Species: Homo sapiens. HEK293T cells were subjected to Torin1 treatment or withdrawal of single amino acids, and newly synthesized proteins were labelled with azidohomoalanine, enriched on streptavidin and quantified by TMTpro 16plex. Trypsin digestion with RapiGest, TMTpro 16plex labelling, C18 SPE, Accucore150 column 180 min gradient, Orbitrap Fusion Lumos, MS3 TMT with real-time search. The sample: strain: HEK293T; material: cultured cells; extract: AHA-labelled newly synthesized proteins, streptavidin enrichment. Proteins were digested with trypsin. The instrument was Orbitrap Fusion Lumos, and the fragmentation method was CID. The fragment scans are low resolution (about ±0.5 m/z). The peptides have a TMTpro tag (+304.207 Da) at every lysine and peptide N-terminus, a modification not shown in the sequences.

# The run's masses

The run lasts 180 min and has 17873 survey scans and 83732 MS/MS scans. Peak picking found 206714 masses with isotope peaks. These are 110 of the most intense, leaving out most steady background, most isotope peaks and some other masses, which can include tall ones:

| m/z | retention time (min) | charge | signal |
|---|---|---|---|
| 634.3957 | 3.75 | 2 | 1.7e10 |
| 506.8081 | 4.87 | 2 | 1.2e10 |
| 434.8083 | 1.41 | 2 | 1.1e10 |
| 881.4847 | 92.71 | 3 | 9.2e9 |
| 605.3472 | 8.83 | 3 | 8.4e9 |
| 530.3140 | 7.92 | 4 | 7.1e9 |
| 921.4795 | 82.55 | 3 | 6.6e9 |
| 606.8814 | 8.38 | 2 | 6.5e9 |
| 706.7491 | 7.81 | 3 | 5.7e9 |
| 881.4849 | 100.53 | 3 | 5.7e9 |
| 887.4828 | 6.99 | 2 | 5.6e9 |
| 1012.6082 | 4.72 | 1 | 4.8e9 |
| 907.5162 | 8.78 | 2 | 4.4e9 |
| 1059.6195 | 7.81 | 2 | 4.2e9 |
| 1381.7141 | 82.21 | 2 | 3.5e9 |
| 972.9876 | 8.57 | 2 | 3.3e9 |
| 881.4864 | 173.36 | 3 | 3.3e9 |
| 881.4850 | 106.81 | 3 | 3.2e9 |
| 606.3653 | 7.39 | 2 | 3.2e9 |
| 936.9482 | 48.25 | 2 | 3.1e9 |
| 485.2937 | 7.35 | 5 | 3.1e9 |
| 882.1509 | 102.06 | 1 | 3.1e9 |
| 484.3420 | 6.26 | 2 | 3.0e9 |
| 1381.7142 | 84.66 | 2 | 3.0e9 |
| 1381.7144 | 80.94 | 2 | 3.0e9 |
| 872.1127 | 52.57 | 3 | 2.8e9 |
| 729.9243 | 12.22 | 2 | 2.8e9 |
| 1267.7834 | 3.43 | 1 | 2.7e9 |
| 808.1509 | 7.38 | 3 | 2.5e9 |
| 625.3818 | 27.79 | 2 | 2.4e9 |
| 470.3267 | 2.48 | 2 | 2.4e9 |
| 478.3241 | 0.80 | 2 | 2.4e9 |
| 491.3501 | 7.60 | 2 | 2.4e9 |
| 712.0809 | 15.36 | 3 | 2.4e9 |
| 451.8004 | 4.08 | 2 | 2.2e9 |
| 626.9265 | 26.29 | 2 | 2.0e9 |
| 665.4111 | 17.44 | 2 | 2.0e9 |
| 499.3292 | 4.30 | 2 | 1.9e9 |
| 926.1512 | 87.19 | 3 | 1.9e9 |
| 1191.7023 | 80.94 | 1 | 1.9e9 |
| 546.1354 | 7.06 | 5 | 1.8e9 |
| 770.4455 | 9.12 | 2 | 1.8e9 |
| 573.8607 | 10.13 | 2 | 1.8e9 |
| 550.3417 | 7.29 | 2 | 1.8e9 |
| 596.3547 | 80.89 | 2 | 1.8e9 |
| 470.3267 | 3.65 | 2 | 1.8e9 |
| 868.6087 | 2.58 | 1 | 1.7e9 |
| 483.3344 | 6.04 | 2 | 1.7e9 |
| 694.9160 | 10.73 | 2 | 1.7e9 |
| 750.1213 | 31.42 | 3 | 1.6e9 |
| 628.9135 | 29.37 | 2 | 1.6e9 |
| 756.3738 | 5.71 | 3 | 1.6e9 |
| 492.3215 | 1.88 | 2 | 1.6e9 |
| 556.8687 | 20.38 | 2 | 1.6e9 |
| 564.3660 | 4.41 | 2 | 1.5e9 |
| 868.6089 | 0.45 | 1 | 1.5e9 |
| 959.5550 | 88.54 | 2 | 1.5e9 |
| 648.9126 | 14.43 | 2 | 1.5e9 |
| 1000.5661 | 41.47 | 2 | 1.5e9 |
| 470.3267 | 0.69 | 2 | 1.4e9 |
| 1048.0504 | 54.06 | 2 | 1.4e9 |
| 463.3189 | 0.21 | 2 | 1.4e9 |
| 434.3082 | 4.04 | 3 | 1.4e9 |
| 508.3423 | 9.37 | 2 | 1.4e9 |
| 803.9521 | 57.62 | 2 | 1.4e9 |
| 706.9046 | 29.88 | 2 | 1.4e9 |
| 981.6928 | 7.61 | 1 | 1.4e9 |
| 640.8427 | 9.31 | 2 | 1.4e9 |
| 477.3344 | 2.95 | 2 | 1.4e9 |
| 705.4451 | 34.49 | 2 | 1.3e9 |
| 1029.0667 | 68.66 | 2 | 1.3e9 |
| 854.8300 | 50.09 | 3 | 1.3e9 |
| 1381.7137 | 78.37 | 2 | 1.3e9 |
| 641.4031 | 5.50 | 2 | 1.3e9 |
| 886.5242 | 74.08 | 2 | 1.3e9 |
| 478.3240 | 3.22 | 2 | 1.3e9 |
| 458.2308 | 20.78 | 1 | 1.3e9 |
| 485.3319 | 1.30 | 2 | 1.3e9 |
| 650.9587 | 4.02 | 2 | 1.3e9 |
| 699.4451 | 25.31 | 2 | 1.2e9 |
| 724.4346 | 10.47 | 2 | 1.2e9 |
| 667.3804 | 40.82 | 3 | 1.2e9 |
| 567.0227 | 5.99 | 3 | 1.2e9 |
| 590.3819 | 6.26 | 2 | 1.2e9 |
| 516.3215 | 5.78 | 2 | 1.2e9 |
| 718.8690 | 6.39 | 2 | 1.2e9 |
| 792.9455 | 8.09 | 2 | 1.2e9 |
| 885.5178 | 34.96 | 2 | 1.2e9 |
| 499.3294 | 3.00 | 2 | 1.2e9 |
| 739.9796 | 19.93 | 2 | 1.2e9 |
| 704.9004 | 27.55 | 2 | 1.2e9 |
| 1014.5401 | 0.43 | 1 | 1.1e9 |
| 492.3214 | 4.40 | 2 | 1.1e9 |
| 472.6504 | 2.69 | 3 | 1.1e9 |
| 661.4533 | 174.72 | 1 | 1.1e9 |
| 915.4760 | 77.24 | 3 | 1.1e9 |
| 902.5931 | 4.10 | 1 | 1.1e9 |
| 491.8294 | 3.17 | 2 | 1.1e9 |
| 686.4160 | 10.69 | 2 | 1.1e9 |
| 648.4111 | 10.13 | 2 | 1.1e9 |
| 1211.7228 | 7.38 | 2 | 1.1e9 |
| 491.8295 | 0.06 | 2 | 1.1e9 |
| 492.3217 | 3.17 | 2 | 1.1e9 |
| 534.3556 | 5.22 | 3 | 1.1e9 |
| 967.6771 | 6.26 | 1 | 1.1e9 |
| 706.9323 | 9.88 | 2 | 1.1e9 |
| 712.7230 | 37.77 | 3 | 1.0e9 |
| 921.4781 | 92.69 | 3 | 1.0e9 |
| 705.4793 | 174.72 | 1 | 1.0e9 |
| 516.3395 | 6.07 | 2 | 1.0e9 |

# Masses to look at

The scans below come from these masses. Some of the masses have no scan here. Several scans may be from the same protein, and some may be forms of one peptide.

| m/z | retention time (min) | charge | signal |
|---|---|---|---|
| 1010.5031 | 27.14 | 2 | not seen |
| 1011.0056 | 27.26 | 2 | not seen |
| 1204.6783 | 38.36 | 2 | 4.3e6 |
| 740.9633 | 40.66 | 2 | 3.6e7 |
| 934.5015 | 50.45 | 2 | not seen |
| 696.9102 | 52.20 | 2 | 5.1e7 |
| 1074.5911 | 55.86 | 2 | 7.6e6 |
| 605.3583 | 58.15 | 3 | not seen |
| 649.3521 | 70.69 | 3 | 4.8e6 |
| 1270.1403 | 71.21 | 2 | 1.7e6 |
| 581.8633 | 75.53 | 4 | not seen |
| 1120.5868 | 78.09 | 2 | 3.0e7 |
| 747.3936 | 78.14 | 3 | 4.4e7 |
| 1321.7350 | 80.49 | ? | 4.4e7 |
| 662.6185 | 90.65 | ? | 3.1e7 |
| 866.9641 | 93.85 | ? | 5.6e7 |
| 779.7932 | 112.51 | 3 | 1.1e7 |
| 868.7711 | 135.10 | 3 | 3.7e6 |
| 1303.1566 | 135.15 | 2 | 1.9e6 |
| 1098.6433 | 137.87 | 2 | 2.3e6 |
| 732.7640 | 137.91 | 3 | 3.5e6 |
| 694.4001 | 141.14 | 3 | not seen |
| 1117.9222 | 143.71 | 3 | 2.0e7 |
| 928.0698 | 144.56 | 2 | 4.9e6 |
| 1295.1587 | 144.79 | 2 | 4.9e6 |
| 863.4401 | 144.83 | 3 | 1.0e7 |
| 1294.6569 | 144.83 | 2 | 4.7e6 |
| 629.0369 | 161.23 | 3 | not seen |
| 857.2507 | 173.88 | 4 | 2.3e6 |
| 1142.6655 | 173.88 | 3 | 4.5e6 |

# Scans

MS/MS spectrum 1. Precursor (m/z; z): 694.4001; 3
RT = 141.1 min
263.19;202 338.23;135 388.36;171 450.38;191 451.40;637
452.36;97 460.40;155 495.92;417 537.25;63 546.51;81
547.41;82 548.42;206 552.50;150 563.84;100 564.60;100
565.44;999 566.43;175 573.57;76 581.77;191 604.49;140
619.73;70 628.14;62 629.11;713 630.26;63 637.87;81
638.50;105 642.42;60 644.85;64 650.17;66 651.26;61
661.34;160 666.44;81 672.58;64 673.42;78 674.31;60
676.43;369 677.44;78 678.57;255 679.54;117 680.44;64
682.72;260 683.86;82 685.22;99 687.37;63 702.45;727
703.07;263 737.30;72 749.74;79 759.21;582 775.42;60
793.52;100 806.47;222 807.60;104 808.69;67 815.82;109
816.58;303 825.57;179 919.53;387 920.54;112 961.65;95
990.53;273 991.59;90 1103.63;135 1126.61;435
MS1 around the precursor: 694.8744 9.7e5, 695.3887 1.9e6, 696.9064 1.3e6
Peak annotations:
mz,ion
451.40,y1 +K
565.44,y2 +N
678.57,y3 +L
825.57,y4 +F
546.51,y6++ +LH[Oxidation]
581.77,y7++ +A
388.36,y7+++
638.50,y8++ +L
604.49,b3 +DAL
806.47,b5 +SD
919.53,b6 +L
460.40,b6++
990.53,b7 +A
495.92,b7++
1103.63,b8 +L
552.50,b8++
629.11,b9++ +H[Oxidation]
702.45,b10++ +F
759.21,b11++ +L
547.41,y2-H2O
548.42,y2-NH3
673.42,b4-H2O
452.36,y1 13C
566.43,y2 13C
679.54,y3 13C
920.54,b6 13C
991.59,b7 13C
Possible identities:
- DALSDLALH[Oxidation]FLNK 90%
From: T-complex protein 1 subunit delta (CCT4, P50991)

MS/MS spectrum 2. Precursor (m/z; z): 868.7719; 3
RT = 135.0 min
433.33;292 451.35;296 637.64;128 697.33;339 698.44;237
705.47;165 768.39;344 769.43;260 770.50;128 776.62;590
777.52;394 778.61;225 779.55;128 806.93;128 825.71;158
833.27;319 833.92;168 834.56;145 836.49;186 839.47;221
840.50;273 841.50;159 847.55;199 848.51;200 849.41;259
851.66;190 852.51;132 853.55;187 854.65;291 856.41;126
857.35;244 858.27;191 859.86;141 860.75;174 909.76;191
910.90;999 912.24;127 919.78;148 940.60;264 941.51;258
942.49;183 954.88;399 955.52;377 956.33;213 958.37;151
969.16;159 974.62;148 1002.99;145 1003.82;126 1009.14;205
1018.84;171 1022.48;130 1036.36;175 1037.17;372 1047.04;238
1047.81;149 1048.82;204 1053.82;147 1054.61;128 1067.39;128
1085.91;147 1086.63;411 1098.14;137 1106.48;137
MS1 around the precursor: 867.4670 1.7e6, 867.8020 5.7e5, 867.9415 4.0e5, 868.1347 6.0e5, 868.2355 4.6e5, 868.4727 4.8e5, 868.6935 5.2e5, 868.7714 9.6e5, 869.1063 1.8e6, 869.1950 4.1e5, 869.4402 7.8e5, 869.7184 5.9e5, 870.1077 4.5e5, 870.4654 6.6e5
Peak annotations:
mz,ion
697.33,y5
768.39,y6 +A
839.47,y7 +A
940.60,y8 +T
1086.63,y19++
433.33,b1 +Q
776.62,b11++
833.27,b12++ +I
954.88,b15++ +TAA
1036.36,b16++ +Y
974.62,a6
Possible identities:
- QPM[Oxidation]VPESLADYITAAYVEMR 90%
From: DNA replication licensing factor MCM7 (MCM7, P33993)

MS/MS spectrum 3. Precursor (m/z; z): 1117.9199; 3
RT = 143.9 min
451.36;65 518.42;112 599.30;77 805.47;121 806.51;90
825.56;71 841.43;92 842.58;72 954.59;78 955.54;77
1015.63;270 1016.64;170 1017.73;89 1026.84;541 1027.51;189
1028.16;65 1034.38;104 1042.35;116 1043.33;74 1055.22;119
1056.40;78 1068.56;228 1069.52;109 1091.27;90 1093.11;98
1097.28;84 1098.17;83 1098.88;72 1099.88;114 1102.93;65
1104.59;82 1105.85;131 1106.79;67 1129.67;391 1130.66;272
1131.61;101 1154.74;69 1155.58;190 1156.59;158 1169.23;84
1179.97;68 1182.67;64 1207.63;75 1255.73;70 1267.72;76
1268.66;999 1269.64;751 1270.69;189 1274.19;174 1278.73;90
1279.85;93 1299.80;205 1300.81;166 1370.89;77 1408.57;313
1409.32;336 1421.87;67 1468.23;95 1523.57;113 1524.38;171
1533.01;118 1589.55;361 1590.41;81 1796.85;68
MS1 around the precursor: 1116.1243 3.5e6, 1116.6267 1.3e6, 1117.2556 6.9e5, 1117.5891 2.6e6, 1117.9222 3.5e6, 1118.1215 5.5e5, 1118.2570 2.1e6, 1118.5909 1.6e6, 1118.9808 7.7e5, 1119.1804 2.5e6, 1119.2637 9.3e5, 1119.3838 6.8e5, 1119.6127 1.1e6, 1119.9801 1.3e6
Peak annotations:
mz,ion
518.42,y4
805.47,y7 +STV
1015.63,y9 +PI
1129.67,y10 +N
1299.80,y12 +GL
1370.89,y13 +A
1155.58,b8
1268.66,b9 +I
1026.84,b17++
1169.23,b20++ +GLN
1274.19,b22++ +PI
1468.23,b26++
1533.01,b27++ +E
1589.55,b28++ +L
599.30,y5-H2O
1408.57,b25-H2O++
1016.64,y9 13C
1130.66,y10 13C
1156.59,b8 13C
1269.64,b9 13C
1300.81,y12 13C
Possible identities:
- AFADAM[Oxidation]EVIPSTLAEN[Deamidated]AGLNPISTVTELR 50%
- AFADAM[Oxidation]EVIPSTLAENAGLN[Deamidated]PISTVTELR 20%
- AFADAM[Oxidation]EVIPSTLAENAGLNPISTVTELR isolated at M+1 5%
From: T-complex protein 1 subunit delta (CCT4, P50991), if the peptide is right

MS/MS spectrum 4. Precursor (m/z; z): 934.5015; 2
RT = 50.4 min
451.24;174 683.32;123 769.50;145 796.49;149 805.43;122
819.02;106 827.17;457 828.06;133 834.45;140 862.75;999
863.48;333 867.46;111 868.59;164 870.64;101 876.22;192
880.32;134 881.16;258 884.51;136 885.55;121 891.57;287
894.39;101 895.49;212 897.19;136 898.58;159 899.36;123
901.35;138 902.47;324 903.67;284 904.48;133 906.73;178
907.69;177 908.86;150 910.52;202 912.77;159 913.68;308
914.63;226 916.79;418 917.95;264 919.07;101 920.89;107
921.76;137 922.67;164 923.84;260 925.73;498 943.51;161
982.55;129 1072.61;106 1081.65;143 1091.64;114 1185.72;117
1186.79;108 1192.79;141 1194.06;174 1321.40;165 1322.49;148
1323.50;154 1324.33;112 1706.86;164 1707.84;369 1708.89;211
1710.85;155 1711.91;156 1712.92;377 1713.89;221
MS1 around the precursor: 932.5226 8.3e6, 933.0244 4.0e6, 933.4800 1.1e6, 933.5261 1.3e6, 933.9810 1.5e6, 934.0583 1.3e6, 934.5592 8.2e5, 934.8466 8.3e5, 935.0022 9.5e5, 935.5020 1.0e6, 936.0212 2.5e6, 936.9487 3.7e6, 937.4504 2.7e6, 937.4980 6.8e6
Peak annotations:
mz,ion
943.51,y8
1072.61,y9 +E
1185.72,y10 +L
683.32,b3 +SYQ
796.49,b4 +L
982.55,b6 +EG
1081.65,b7 +V
925.73,parent-H2O++
1186.79,y10 13C
Possible identities:
- SYQLEGVNWLAQR 90%
From: Chromodomain-helicase-DNA-binding protein 1-like (CHD1L, Q86WJ1)

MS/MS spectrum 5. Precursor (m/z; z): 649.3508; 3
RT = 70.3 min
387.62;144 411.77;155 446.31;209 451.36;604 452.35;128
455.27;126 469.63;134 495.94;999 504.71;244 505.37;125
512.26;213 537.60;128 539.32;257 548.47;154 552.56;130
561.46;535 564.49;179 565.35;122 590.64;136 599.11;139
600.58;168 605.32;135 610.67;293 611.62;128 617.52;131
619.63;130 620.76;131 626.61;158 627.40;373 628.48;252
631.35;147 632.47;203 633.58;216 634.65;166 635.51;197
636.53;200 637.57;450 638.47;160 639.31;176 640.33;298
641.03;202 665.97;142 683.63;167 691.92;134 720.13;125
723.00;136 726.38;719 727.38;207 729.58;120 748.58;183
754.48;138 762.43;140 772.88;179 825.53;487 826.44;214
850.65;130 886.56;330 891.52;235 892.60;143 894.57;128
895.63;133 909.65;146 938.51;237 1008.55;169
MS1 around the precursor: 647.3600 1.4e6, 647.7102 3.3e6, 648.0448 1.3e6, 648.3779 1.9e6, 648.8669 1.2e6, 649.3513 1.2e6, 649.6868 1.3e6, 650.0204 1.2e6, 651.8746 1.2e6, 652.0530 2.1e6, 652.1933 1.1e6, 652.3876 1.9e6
Peak annotations:
mz,ion
512.26,y4
627.40,y5 +D
726.38,y6 +V
825.53,y7 +V
938.51,y8 +L
539.32,b2 +SF
1008.55,b6
561.46,b7++ +L
886.56,b13++
891.52,b5-H2O
727.38,y6 13C
826.44,y7 13C
892.60,b5-H2O 13C
Possible identities:
- SFPWSVLVVDEAHR 99%
From: Chromodomain-helicase-DNA-binding protein 1-like (CHD1L, Q86WJ1)

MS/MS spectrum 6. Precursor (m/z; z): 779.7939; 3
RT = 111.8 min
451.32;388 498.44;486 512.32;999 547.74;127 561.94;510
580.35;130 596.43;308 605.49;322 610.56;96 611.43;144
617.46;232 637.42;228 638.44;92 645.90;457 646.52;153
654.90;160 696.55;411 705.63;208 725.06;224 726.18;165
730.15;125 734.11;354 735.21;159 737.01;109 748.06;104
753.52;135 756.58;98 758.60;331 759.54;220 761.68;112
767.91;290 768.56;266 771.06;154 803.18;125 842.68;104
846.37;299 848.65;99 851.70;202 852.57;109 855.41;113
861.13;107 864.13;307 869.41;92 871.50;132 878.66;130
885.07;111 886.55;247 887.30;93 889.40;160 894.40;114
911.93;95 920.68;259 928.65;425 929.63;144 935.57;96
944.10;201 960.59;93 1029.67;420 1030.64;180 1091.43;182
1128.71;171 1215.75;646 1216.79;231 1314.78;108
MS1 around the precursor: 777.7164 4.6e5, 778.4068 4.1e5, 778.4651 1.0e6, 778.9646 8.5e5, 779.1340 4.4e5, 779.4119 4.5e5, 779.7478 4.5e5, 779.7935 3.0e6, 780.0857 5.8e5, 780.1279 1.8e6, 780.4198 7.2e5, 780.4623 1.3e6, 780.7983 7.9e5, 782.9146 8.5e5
Peak annotations:
mz,ion
498.44,y4
611.43,y5 +L
758.60,y6 +F
871.50,y7 +I
928.65,y8 +G
1029.67,y9 +T
1128.71,y10 +V
1215.75,y11 +S
1314.78,y12 +V
861.13,y16++
617.46,b3 +IAQ
886.55,b6 +PGD
512.32,b7++ +H
561.94,b8++ +V
605.49,b9++ +S
654.90,b10++ +V
705.63,b11++ +T
734.11,b12++ +G
864.13,b14++ +IF
920.68,b15++ +L
753.52,b5-H2O
596.43,b9-H2O++
645.90,b10-H2O++
725.06,b12-H2O++
696.55,b11-H2O++ or b4-H2O
929.63,y8 13C
1030.64,y9 13C
1216.79,y11 13C
Possible identities:
- IAQPGDHVSVTGIFLPILR 99%
From: DNA replication licensing factor MCM7 (MCM7, P33993)

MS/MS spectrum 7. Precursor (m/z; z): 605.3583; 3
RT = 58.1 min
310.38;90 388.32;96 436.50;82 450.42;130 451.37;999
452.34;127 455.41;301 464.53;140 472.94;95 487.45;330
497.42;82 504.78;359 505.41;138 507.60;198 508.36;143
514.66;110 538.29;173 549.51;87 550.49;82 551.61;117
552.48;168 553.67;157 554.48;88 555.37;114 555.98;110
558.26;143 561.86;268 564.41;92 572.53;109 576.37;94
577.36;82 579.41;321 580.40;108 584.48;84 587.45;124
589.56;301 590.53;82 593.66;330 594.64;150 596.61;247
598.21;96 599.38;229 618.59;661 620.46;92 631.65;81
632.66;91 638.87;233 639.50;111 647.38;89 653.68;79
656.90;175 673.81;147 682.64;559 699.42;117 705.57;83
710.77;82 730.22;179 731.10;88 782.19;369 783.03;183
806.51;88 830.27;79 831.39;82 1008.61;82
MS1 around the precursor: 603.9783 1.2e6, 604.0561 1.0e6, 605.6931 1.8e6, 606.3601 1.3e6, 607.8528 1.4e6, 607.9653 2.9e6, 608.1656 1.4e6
Peak annotations:
mz,ion
451.37,y1 +K
579.41,y2 +Q
806.51,y4 +NL
455.41,b5++
1008.61,b6 +V
504.78,b6++
561.86,b7++ +N
618.59,b8++ +L
682.64,b9++ +Q
452.34,y1 13C
580.40,y2 13C
Possible identities:
- SFEQLVNLQK 90%
From: Chromodomain-helicase-DNA-binding protein 1-like (CHD1L, Q86WJ1)

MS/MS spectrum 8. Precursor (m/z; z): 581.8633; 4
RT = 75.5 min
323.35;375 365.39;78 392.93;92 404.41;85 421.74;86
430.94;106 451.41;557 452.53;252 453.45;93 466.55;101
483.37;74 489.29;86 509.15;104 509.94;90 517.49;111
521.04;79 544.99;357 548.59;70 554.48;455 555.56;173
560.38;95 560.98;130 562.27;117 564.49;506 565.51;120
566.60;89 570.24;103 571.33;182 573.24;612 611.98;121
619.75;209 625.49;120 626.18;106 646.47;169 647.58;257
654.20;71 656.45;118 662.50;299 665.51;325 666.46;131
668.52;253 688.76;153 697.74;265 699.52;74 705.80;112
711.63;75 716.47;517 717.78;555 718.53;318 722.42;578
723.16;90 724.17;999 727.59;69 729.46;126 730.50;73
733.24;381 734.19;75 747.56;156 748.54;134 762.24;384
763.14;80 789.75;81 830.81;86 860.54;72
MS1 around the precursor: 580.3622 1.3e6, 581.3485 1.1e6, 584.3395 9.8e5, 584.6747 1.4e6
Peak annotations:
mz,ion
451.41,y1 +K
697.74,y9++
762.24,y10++ +E
404.41,b1 +V
517.49,b2 +L
466.55,b5++ +REE
717.78,b9++
646.47,y3-NH3
656.45,b3-NH3
489.29,a2
Possible identities:
- VLREERAYILNLVK 90%
From: T-complex protein 1 subunit delta (CCT4, P50991)

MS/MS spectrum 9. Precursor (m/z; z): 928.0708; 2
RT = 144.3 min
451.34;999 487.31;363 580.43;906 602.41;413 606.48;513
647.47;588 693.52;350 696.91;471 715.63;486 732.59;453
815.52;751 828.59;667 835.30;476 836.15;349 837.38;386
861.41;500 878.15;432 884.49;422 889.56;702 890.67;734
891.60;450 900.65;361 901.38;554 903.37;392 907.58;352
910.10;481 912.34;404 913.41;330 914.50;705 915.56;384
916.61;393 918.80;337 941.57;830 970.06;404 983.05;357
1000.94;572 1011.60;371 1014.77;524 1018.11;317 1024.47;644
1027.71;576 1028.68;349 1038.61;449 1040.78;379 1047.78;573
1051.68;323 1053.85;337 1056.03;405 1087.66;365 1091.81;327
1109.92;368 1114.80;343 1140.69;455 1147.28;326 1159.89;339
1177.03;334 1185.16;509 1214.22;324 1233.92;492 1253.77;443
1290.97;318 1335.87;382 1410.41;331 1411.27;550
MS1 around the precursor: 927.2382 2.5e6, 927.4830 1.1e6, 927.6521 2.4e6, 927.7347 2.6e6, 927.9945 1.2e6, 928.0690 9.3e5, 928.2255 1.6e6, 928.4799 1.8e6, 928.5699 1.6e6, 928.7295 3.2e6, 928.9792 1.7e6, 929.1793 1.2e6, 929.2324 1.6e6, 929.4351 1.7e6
Peak annotations:
mz,ion
487.31,y4
815.52,y8
914.50,y9 +V
1027.71,y10 +L
1140.69,y11 +L
1253.77,y12 +L
715.63,b4
828.59,b5 +L
941.57,b6 +L
1040.78,b7 +V
602.41,y5 or b3
915.56,y9 13C
1028.68,y10 13C
Possible identities:
- ALLLLLVGGVDQSPR 99%
From: DNA replication licensing factor MCM7 (MCM7, P33993)

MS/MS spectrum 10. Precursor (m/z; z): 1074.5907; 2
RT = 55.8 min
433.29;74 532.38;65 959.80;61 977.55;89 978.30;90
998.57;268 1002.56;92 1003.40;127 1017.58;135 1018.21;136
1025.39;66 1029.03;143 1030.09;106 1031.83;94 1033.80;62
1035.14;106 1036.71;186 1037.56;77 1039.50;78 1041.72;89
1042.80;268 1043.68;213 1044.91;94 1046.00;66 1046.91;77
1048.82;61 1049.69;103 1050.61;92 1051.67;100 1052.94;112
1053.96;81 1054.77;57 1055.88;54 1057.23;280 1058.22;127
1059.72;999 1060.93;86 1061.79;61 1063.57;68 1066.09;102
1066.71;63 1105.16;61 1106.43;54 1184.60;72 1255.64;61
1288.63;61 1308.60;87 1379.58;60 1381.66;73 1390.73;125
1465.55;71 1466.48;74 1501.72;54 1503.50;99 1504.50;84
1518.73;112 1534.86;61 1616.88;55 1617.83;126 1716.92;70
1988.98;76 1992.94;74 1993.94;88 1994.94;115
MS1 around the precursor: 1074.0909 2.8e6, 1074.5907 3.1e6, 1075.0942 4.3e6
Peak annotations: none made
Possible identities: unassigned

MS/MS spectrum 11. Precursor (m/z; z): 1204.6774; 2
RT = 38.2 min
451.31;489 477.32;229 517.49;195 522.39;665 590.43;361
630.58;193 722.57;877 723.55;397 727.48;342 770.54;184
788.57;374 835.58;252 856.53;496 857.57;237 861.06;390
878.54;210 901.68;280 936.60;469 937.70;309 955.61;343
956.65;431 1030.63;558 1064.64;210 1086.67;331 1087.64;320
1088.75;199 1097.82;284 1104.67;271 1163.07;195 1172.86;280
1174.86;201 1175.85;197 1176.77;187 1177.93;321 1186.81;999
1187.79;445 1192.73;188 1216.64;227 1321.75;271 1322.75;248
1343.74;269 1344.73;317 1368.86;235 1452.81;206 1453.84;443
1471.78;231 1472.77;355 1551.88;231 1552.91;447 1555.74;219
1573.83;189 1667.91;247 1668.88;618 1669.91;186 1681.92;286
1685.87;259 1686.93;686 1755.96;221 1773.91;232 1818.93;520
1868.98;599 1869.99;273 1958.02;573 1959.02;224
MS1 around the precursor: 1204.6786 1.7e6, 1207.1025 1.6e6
Peak annotations:
mz,ion
451.31,y1 +K
522.39,y2 +A
722.57,y4 +SI
835.58,y5 +I
936.60,y6 +T
1064.64,y7 +Q
1192.73,y8 +Q
1321.75,y9 +E
1452.81,y10 +M
1551.88,y11 +V
477.32,b2 +TA
590.43,b3 +I
727.48,b4 +H
856.53,b5 +E
955.61,b6 +V
1086.67,b7 +M
1343.74,b9 +EQ
1471.78,b10 +Q
1685.87,b12 +TI
1555.74,b11-NH3
1667.91,b12-H2O
1668.88,b12-NH3
1755.96,b13-NH3
1868.98,b14-NH3
723.55,y4 13C
857.57,b5 13C
937.70,y6 13C
1322.75,y9 13C
1669.91,b12-NH3 13C
1869.99,b14-NH3 13C
Possible identities:
- TAIHEVMEQQTISIAK isolated at M+1 95%
From: DNA replication licensing factor MCM7 (MCM7, P33993)

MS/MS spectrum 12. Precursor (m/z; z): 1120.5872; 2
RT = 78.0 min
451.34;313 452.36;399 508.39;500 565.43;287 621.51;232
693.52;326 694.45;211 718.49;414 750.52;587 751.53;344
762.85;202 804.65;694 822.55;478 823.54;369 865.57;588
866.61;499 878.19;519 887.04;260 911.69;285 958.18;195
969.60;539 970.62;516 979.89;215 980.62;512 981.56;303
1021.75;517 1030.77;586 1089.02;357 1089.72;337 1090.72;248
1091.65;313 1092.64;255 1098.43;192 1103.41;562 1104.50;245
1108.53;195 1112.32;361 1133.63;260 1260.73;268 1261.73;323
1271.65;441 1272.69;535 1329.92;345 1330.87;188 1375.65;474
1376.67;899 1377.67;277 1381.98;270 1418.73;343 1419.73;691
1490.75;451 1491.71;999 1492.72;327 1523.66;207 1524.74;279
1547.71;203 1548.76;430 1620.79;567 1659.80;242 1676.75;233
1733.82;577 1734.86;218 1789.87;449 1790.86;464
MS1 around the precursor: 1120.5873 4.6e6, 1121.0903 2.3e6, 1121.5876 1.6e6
Peak annotations:
mz,ion
451.34,y1 +K
508.39,y2 +G
621.51,y3 +L
750.52,y4 +E
865.57,y5 +D
980.62,y6 +D
1108.53,y7 +Q
1271.65,y8 +Y
1418.73,y9 +F
1547.71,y10 +E
452.36,b1 +F
565.43,b2 +L
693.52,b3 +Q
822.55,b4 +E
969.60,b5 +F
1260.73,b7 +YQ
1375.65,b8 +D
1490.75,b9 +D
1789.87,b12 +ELG
751.53,y4 13C
981.56,y6 13C
1790.86,b12 13C
Possible identities:
- FLQEFYQDDELGK 99%
From: DNA replication licensing factor MCM7 (MCM7, P33993)

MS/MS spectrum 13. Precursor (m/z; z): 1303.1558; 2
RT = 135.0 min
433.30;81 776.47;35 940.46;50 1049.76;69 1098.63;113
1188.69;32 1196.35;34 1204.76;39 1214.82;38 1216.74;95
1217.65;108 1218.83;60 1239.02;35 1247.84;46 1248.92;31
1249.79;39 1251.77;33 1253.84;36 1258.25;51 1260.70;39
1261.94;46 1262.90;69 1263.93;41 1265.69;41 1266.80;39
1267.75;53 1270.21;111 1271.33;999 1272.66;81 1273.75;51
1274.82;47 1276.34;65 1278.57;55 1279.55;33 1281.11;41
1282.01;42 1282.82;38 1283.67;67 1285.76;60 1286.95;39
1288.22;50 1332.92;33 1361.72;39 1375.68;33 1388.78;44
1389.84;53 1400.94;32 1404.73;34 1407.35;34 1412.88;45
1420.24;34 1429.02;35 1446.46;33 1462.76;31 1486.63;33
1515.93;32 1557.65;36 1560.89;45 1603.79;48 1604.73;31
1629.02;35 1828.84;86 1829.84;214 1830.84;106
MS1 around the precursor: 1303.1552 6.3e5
Peak annotations:
mz,ion
940.46,y8
1216.74,y10 +YI
1828.84,y16
433.30,b1 +Q
776.47,b4 +PM[Oxidation]V
1273.75,b9
1388.78,b10 +D
1274.82,b9 13C
Possible identities:
- QPM[Oxidation]VPESLADYITAAYVEMR isolated at M+1 70%
From: DNA replication licensing factor MCM7 (MCM7, P33993), if the peptide is right

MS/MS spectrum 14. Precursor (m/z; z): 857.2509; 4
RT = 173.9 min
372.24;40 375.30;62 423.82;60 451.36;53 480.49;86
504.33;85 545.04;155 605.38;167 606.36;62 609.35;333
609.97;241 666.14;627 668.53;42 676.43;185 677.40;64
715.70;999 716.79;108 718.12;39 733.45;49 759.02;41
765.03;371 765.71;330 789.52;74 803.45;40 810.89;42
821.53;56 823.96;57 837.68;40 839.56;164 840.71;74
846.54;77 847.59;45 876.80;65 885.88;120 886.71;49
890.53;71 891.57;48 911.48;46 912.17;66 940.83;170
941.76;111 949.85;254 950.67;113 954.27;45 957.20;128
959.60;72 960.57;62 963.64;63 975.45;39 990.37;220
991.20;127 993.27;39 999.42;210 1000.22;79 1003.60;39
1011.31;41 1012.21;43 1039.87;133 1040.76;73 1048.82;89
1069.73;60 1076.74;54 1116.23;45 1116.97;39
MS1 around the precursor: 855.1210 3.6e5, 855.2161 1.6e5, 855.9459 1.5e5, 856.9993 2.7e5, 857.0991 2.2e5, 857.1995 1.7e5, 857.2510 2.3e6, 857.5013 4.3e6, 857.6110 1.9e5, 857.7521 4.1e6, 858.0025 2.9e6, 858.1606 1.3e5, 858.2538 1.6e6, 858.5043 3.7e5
Peak annotations:
mz,ion
375.30,y3 +TVR
504.33,y4 +E
605.38,y5 +T
676.43,y6 +A
789.52,y7 +L
890.53,y8 +T
1003.60,y9 +L
885.88,y17++
949.85,y18++ +Q
999.42,y19++ +V
1048.82,y20++ +V
733.45,b5
846.54,b6 +I
959.60,b7 +L
480.49,b7++
545.04,b8++ +E
609.35,b9++ +E
666.14,b10++ +L
715.70,b11++ +V
765.03,b12++ +V
940.83,y18-H2O++
990.37,y19-H2O++ or b16++
1039.87,y20-H2O++ or b17++
606.36,y5 13C
677.40,y6 13C
847.59,b6 13C
891.57,y8 13C
Possible identities:
- GGISNILEELVVQPLLVSVSALTLATETVR 90%
From: T-complex protein 1 subunit delta (CCT4, P50991)

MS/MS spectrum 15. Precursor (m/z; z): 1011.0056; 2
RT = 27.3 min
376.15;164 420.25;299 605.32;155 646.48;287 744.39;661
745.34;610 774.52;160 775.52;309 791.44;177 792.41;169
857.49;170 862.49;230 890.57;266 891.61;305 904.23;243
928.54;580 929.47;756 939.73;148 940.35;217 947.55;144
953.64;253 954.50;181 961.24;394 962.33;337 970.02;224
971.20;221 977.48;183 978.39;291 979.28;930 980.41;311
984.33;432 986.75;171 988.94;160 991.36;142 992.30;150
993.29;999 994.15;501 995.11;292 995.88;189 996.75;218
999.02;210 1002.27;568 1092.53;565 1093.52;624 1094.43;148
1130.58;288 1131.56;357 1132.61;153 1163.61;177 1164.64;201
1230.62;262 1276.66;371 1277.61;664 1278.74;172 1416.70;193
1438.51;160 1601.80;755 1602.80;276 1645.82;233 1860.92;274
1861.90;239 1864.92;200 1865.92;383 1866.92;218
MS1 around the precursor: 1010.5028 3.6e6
Peak annotations:
mz,ion
376.15,y4
744.39,y8
857.49,y9 +L
928.54,y10 +A
1130.58,y12 +SD
420.25,b1 +D
605.32,b3 +GQ
791.44,b4 +W
890.57,b5 +V
977.48,b6 +S
1092.53,b7 +D
1163.61,b8 +A
1276.66,b9 +L
774.52,b4-NH3
862.49,a5
Possible identities:
- DGQWVSDALPAAEGGSR isolated at M+1 95%
From: Chromodomain-helicase-DNA-binding protein 1-like (CHD1L, Q86WJ1)

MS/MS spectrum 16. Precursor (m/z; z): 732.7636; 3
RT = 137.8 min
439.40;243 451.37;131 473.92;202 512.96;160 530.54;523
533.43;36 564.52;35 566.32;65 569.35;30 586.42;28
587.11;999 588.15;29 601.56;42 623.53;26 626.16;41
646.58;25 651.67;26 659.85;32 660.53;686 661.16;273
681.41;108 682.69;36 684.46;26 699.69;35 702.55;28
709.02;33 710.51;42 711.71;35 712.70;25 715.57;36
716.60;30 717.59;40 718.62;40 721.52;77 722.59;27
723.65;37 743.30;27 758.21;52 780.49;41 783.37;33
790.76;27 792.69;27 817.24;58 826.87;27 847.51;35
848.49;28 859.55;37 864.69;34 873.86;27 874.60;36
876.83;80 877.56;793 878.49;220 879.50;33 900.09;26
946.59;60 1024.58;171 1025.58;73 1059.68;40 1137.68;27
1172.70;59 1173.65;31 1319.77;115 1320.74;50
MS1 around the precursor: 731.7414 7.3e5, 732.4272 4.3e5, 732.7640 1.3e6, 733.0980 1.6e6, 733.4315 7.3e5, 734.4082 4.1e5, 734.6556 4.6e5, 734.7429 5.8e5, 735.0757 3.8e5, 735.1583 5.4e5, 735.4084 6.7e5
Peak annotations:
mz,ion
451.37,y1 +K
566.32,y2 +D
681.41,y3 +D
780.49,y4 +V
877.56,y5 +P
439.40,y5++
1024.58,y6 +F
512.96,y6++
1137.68,y7 +L
569.35,y7++
533.43,b2 +DL
847.51,b6
946.59,b7 +V
473.92,b7++
1059.68,b8 +L
530.54,b8++
1172.70,b9 +L
587.11,b9++
1319.77,b10 +F
660.53,b10++
709.02,b11++ +P
859.55,y5-H2O
878.49,y5 13C
1025.58,y6 13C
1173.65,b9 13C
1320.74,b10 13C
Possible identities:
- DLSLGGVLLFPVDDK 99%
From: Chromodomain-helicase-DNA-binding protein 1-like (CHD1L, Q86WJ1)

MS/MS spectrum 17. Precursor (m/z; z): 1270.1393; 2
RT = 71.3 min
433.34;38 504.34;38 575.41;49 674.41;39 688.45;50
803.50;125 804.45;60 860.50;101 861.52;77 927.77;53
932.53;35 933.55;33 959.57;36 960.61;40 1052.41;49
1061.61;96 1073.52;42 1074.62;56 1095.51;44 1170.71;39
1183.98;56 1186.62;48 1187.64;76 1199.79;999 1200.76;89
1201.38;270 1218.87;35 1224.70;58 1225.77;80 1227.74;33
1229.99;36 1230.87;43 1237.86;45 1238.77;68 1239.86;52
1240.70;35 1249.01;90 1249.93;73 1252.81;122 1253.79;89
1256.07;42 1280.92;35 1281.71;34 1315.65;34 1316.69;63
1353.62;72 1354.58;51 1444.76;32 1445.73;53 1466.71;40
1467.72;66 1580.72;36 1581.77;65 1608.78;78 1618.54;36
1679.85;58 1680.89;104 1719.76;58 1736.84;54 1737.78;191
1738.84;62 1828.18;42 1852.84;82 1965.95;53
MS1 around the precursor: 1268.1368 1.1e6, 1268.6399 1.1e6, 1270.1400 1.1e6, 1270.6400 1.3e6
Peak annotations:
mz,ion
674.41,y6
860.50,y7 +W
959.57,y8 +V
1073.52,y9 +N
1186.62,y10 +L
1315.65,y11 +E
1444.76,y12 +E
1736.84,y14 +EY
433.34,b1 +Q
504.34,b2 +A
575.41,b3 +A
688.45,b4 +L
803.50,b5 +D
932.53,b6 +E
1095.51,b7 +Y
1224.70,b8 +E
1353.62,b9 +E
1466.71,b10 +L
1580.72,b11 +N
1679.85,b12 +V
1719.76,y14-NH3
1965.95,a14
1354.58,b9 13C
Possible identities:
- QAALDEYEELNVWQVNASR 99%
From: DNA replication licensing factor MCM7 (MCM7, P33993)

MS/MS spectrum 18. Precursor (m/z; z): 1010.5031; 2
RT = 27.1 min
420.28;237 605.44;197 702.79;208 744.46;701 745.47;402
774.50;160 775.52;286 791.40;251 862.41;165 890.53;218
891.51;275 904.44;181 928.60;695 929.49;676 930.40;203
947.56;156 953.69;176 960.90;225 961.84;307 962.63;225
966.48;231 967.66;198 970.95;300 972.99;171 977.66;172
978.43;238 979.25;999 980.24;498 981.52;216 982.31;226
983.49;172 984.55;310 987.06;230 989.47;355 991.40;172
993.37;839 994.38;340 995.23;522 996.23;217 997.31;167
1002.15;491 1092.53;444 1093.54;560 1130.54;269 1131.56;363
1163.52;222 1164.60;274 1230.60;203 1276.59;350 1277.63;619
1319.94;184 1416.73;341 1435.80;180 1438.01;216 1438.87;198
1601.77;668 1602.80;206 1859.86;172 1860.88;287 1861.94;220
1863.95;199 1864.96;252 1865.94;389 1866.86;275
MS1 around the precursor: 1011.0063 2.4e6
Peak annotations:
mz,ion
744.46,y8
928.60,y10 +AL
1130.54,y12 +SD
420.28,b1 +D
605.44,b3 +GQ
791.40,b4 +W
890.53,b5 +V
977.66,b6 +S
1092.53,b7 +D
1163.52,b8 +A
1276.59,b9 +L
774.50,b4-NH3
862.41,a5
745.47,y8 13C
Possible identities:
- DGQWVSDALPAAEGGSR 99%
From: Chromodomain-helicase-DNA-binding protein 1-like (CHD1L, Q86WJ1)

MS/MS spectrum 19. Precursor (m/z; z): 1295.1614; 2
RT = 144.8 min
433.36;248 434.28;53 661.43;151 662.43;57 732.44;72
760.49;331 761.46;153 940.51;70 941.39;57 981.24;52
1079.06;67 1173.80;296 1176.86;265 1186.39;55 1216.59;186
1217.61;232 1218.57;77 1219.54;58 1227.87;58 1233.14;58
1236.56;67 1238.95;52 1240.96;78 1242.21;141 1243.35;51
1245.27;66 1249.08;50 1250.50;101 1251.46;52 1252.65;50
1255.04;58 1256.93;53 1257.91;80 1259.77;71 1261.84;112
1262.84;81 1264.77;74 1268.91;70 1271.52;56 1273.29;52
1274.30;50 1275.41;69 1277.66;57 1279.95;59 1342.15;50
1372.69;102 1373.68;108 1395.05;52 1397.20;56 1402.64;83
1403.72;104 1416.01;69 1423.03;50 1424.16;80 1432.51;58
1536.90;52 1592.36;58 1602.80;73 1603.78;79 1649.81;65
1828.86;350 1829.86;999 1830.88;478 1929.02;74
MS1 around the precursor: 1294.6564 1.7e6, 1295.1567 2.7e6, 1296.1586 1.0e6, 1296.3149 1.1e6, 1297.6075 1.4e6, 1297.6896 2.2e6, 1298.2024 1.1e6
Peak annotations:
mz,ion
940.51,y8
1216.59,y10 +YI
1402.64,y12 +AD
1602.80,y14 +SL
1828.86,y16 +PE
433.36,b1 +Q
661.43,b3 +PM
760.49,b4 +V
1372.69,b10
732.44,a4
434.28,b1 13C
662.43,b3 13C
761.46,b4 13C
1373.68,b10 13C
1603.78,y14 13C
Possible identities:
- QPMVPESLADYITAAYVEMR isolated at M+1 90%
From: DNA replication licensing factor MCM7 (MCM7, P33993)

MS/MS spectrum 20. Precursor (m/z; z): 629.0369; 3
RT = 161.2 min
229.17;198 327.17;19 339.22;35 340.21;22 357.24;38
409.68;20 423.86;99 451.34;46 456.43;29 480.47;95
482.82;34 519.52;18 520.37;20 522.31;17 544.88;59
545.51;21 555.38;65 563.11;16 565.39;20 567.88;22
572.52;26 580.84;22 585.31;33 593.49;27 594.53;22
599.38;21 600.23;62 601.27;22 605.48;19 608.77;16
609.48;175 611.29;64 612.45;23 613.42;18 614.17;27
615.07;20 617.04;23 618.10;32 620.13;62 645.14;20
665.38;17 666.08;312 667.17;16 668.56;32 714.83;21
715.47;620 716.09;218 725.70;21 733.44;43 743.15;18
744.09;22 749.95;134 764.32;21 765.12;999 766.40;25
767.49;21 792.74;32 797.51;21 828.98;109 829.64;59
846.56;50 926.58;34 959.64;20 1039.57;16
Against scan 14, this peptide measures about 1540.89 Da lighter. Shared peaks include scan 14's b5, b6, b7, b7++, b8++, b9++, b10++ and b12++.
Peak annotations:
mz,ion
229.17,y2 +PL
357.24,y3 +Q
456.43,y4 +V
555.38,y5 +V
668.56,y6 +L
797.51,y7 +E
926.58,y8 +E
733.44,b5
846.56,b6 +I
423.86,b6++
959.64,b7 +L
480.47,b7++
544.88,b8++ +E
609.48,b9++ +E
666.08,b10++ +L
765.12,b12++ +VV
828.98,b13++ +Q
339.22,y3-H2O
715.47,b11++ or b5-H2O
Possible identities:
- GGISNILEELVVQPL 99%
From: T-complex protein 1 subunit delta (CCT4, P50991)

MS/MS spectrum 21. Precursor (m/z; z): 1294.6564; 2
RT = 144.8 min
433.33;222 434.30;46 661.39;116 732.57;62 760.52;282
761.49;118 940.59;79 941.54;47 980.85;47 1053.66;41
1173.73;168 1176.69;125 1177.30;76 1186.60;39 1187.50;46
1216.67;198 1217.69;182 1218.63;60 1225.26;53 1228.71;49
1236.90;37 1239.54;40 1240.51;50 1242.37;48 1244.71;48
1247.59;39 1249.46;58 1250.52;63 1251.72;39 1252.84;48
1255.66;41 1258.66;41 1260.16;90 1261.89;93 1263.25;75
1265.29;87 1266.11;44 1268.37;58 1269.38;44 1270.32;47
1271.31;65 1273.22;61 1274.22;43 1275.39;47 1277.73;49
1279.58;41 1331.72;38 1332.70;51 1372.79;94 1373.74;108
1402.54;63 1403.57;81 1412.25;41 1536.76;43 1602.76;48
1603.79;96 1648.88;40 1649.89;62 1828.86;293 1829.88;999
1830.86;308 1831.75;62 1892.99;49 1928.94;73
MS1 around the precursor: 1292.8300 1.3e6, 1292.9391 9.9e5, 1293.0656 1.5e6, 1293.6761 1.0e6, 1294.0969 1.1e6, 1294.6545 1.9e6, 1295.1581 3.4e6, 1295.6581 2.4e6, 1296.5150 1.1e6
Peak annotations:
mz,ion
940.59,y8
1053.66,y9 +I
1216.67,y10 +Y
1331.72,y11 +D
1602.76,y14 +SLA
1828.86,y16 +PE
433.33,b1 +Q
661.39,b3 +PM
760.52,b4 +V
1186.60,b8
1372.79,b10 +AD
1648.88,b12 +YI
732.57,a4
434.30,b1 13C
761.49,b4 13C
941.54,y8 13C
1217.69,y10 13C
Possible identities:
- QPMVPESLADYITAAYVEMR 90%
From: DNA replication licensing factor MCM7 (MCM7, P33993)

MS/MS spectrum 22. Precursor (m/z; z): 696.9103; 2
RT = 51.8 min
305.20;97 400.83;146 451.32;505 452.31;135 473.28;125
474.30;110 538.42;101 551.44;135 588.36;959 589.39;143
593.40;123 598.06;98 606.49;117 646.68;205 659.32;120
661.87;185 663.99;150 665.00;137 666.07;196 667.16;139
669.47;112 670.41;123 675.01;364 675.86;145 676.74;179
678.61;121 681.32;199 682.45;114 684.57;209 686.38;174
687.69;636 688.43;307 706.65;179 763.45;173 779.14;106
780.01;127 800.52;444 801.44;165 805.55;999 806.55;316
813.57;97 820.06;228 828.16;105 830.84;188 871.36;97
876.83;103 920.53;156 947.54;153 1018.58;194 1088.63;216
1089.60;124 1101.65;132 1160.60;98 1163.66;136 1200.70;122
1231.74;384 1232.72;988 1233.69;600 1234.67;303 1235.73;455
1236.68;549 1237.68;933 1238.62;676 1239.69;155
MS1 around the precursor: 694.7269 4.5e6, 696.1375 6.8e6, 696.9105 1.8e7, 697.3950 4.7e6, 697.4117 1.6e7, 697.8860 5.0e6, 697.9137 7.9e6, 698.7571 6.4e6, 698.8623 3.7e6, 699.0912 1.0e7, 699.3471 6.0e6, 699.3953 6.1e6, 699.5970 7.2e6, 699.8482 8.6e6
Peak annotations:
mz,ion
593.40,y5
805.55,y7 +VI
920.53,y8 +D
473.28,b2 +PA
588.36,b3 +D
800.52,b5 +VI
947.54,b6 +F
1018.58,b7 +A
669.47,b4-H2O
1101.65,b8-H2O
1200.70,b9-H2O
687.69,parent-H2O++
589.39,b3 13C
801.44,b5 13C
806.55,y7 13C
Possible identities:
- PADVIFATVR 99%
From: DNA replication licensing factor MCM7 (MCM7, P33993)

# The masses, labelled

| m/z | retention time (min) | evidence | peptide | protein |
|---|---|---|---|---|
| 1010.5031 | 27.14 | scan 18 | DGQWVSDALPAAEGGSR | CHD1L |
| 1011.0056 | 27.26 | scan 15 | DGQWVSDALPAAEGGSR isolated at M+1 | CHD1L |
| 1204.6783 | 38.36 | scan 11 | TAIHEVMEQQTISIAK isolated at M+1 | MCM7 |
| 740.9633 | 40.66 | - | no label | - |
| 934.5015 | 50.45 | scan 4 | SYQLEGVNWLAQR | CHD1L |
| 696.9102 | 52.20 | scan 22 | PADVIFATVR | MCM7 |
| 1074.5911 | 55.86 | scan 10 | no label | - |
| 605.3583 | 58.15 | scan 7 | SFEQLVNLQK | CHD1L |
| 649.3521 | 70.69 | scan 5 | SFPWSVLVVDEAHR | CHD1L |
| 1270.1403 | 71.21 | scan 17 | QAALDEYEELNVWQVNASR | MCM7 |
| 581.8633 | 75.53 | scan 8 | VLREERAYILNLVK | CCT4 |
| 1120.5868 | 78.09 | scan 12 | FLQEFYQDDELGK | MCM7 |
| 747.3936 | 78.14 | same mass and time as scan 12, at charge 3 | FLQEFYQDDELGK | MCM7 |
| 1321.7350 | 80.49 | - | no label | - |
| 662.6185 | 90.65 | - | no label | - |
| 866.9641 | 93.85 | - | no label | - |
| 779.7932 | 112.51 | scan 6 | IAQPGDHVSVTGIFLPILR | MCM7 |
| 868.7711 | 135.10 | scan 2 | QPM[Oxidation]VPESLADYITAAYVEMR | MCM7 |
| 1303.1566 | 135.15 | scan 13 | QPM[Oxidation]VPESLADYITAAYVEMR isolated at M+1 (uncertain) | MCM7, if the peptide is right |
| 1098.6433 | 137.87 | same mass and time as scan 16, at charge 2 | DLSLGGVLLFPVDDK | CHD1L |
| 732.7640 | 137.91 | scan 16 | DLSLGGVLLFPVDDK | CHD1L |
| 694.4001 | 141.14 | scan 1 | DALSDLALH[Oxidation]FLNK | CCT4 |
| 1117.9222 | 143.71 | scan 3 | AFADAM[Oxidation]EVIPSTLAEN[Deamidated]AGLNPISTVTELR (only a guess) | CCT4, if the peptide is right |
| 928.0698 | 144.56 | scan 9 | ALLLLLVGGVDQSPR | MCM7 |
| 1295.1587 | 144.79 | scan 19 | QPMVPESLADYITAAYVEMR isolated at M+1 | MCM7 |
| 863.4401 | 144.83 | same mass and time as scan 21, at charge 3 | QPMVPESLADYITAAYVEMR | MCM7 |
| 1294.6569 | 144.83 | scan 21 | QPMVPESLADYITAAYVEMR | MCM7 |
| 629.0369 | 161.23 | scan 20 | GGISNILEELVVQPL | CCT4 |
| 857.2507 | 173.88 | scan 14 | GGISNILEELVVQPLLVSVSALTLATETVR | CCT4 |
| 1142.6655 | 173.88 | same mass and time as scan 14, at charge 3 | GGISNILEELVVQPLLVSVSALTLATETVR | CCT4 |

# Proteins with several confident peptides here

- Scans 1, 8, 14 and 20: 4 peptides of T-complex protein 1 subunit delta (CCT4, P50991). These scans cover residues 275-288, 307-319 and 498-527 of its 539 residues. Scan 3 may belong here too.
- Scans 2, 6, 9, 11, 12, 17, 19, 21 and 22: 7 peptides of DNA replication licensing factor MCM7 (MCM7, P33993). These scans cover residues 16-28, 264-282, 353-367, 456-471, 570-589, 657-666 and 695-713 of its 719 residues. Scan 13 may belong here too.
- Scans 4, 5, 7, 15, 16 and 18: 5 peptides of Chromodomain-helicase-DNA-binding protein 1-like (CHD1L, Q86WJ1). These scans cover residues 48-60, 165-178, 547-563, 591-600 and 774-788 of its 897 residues.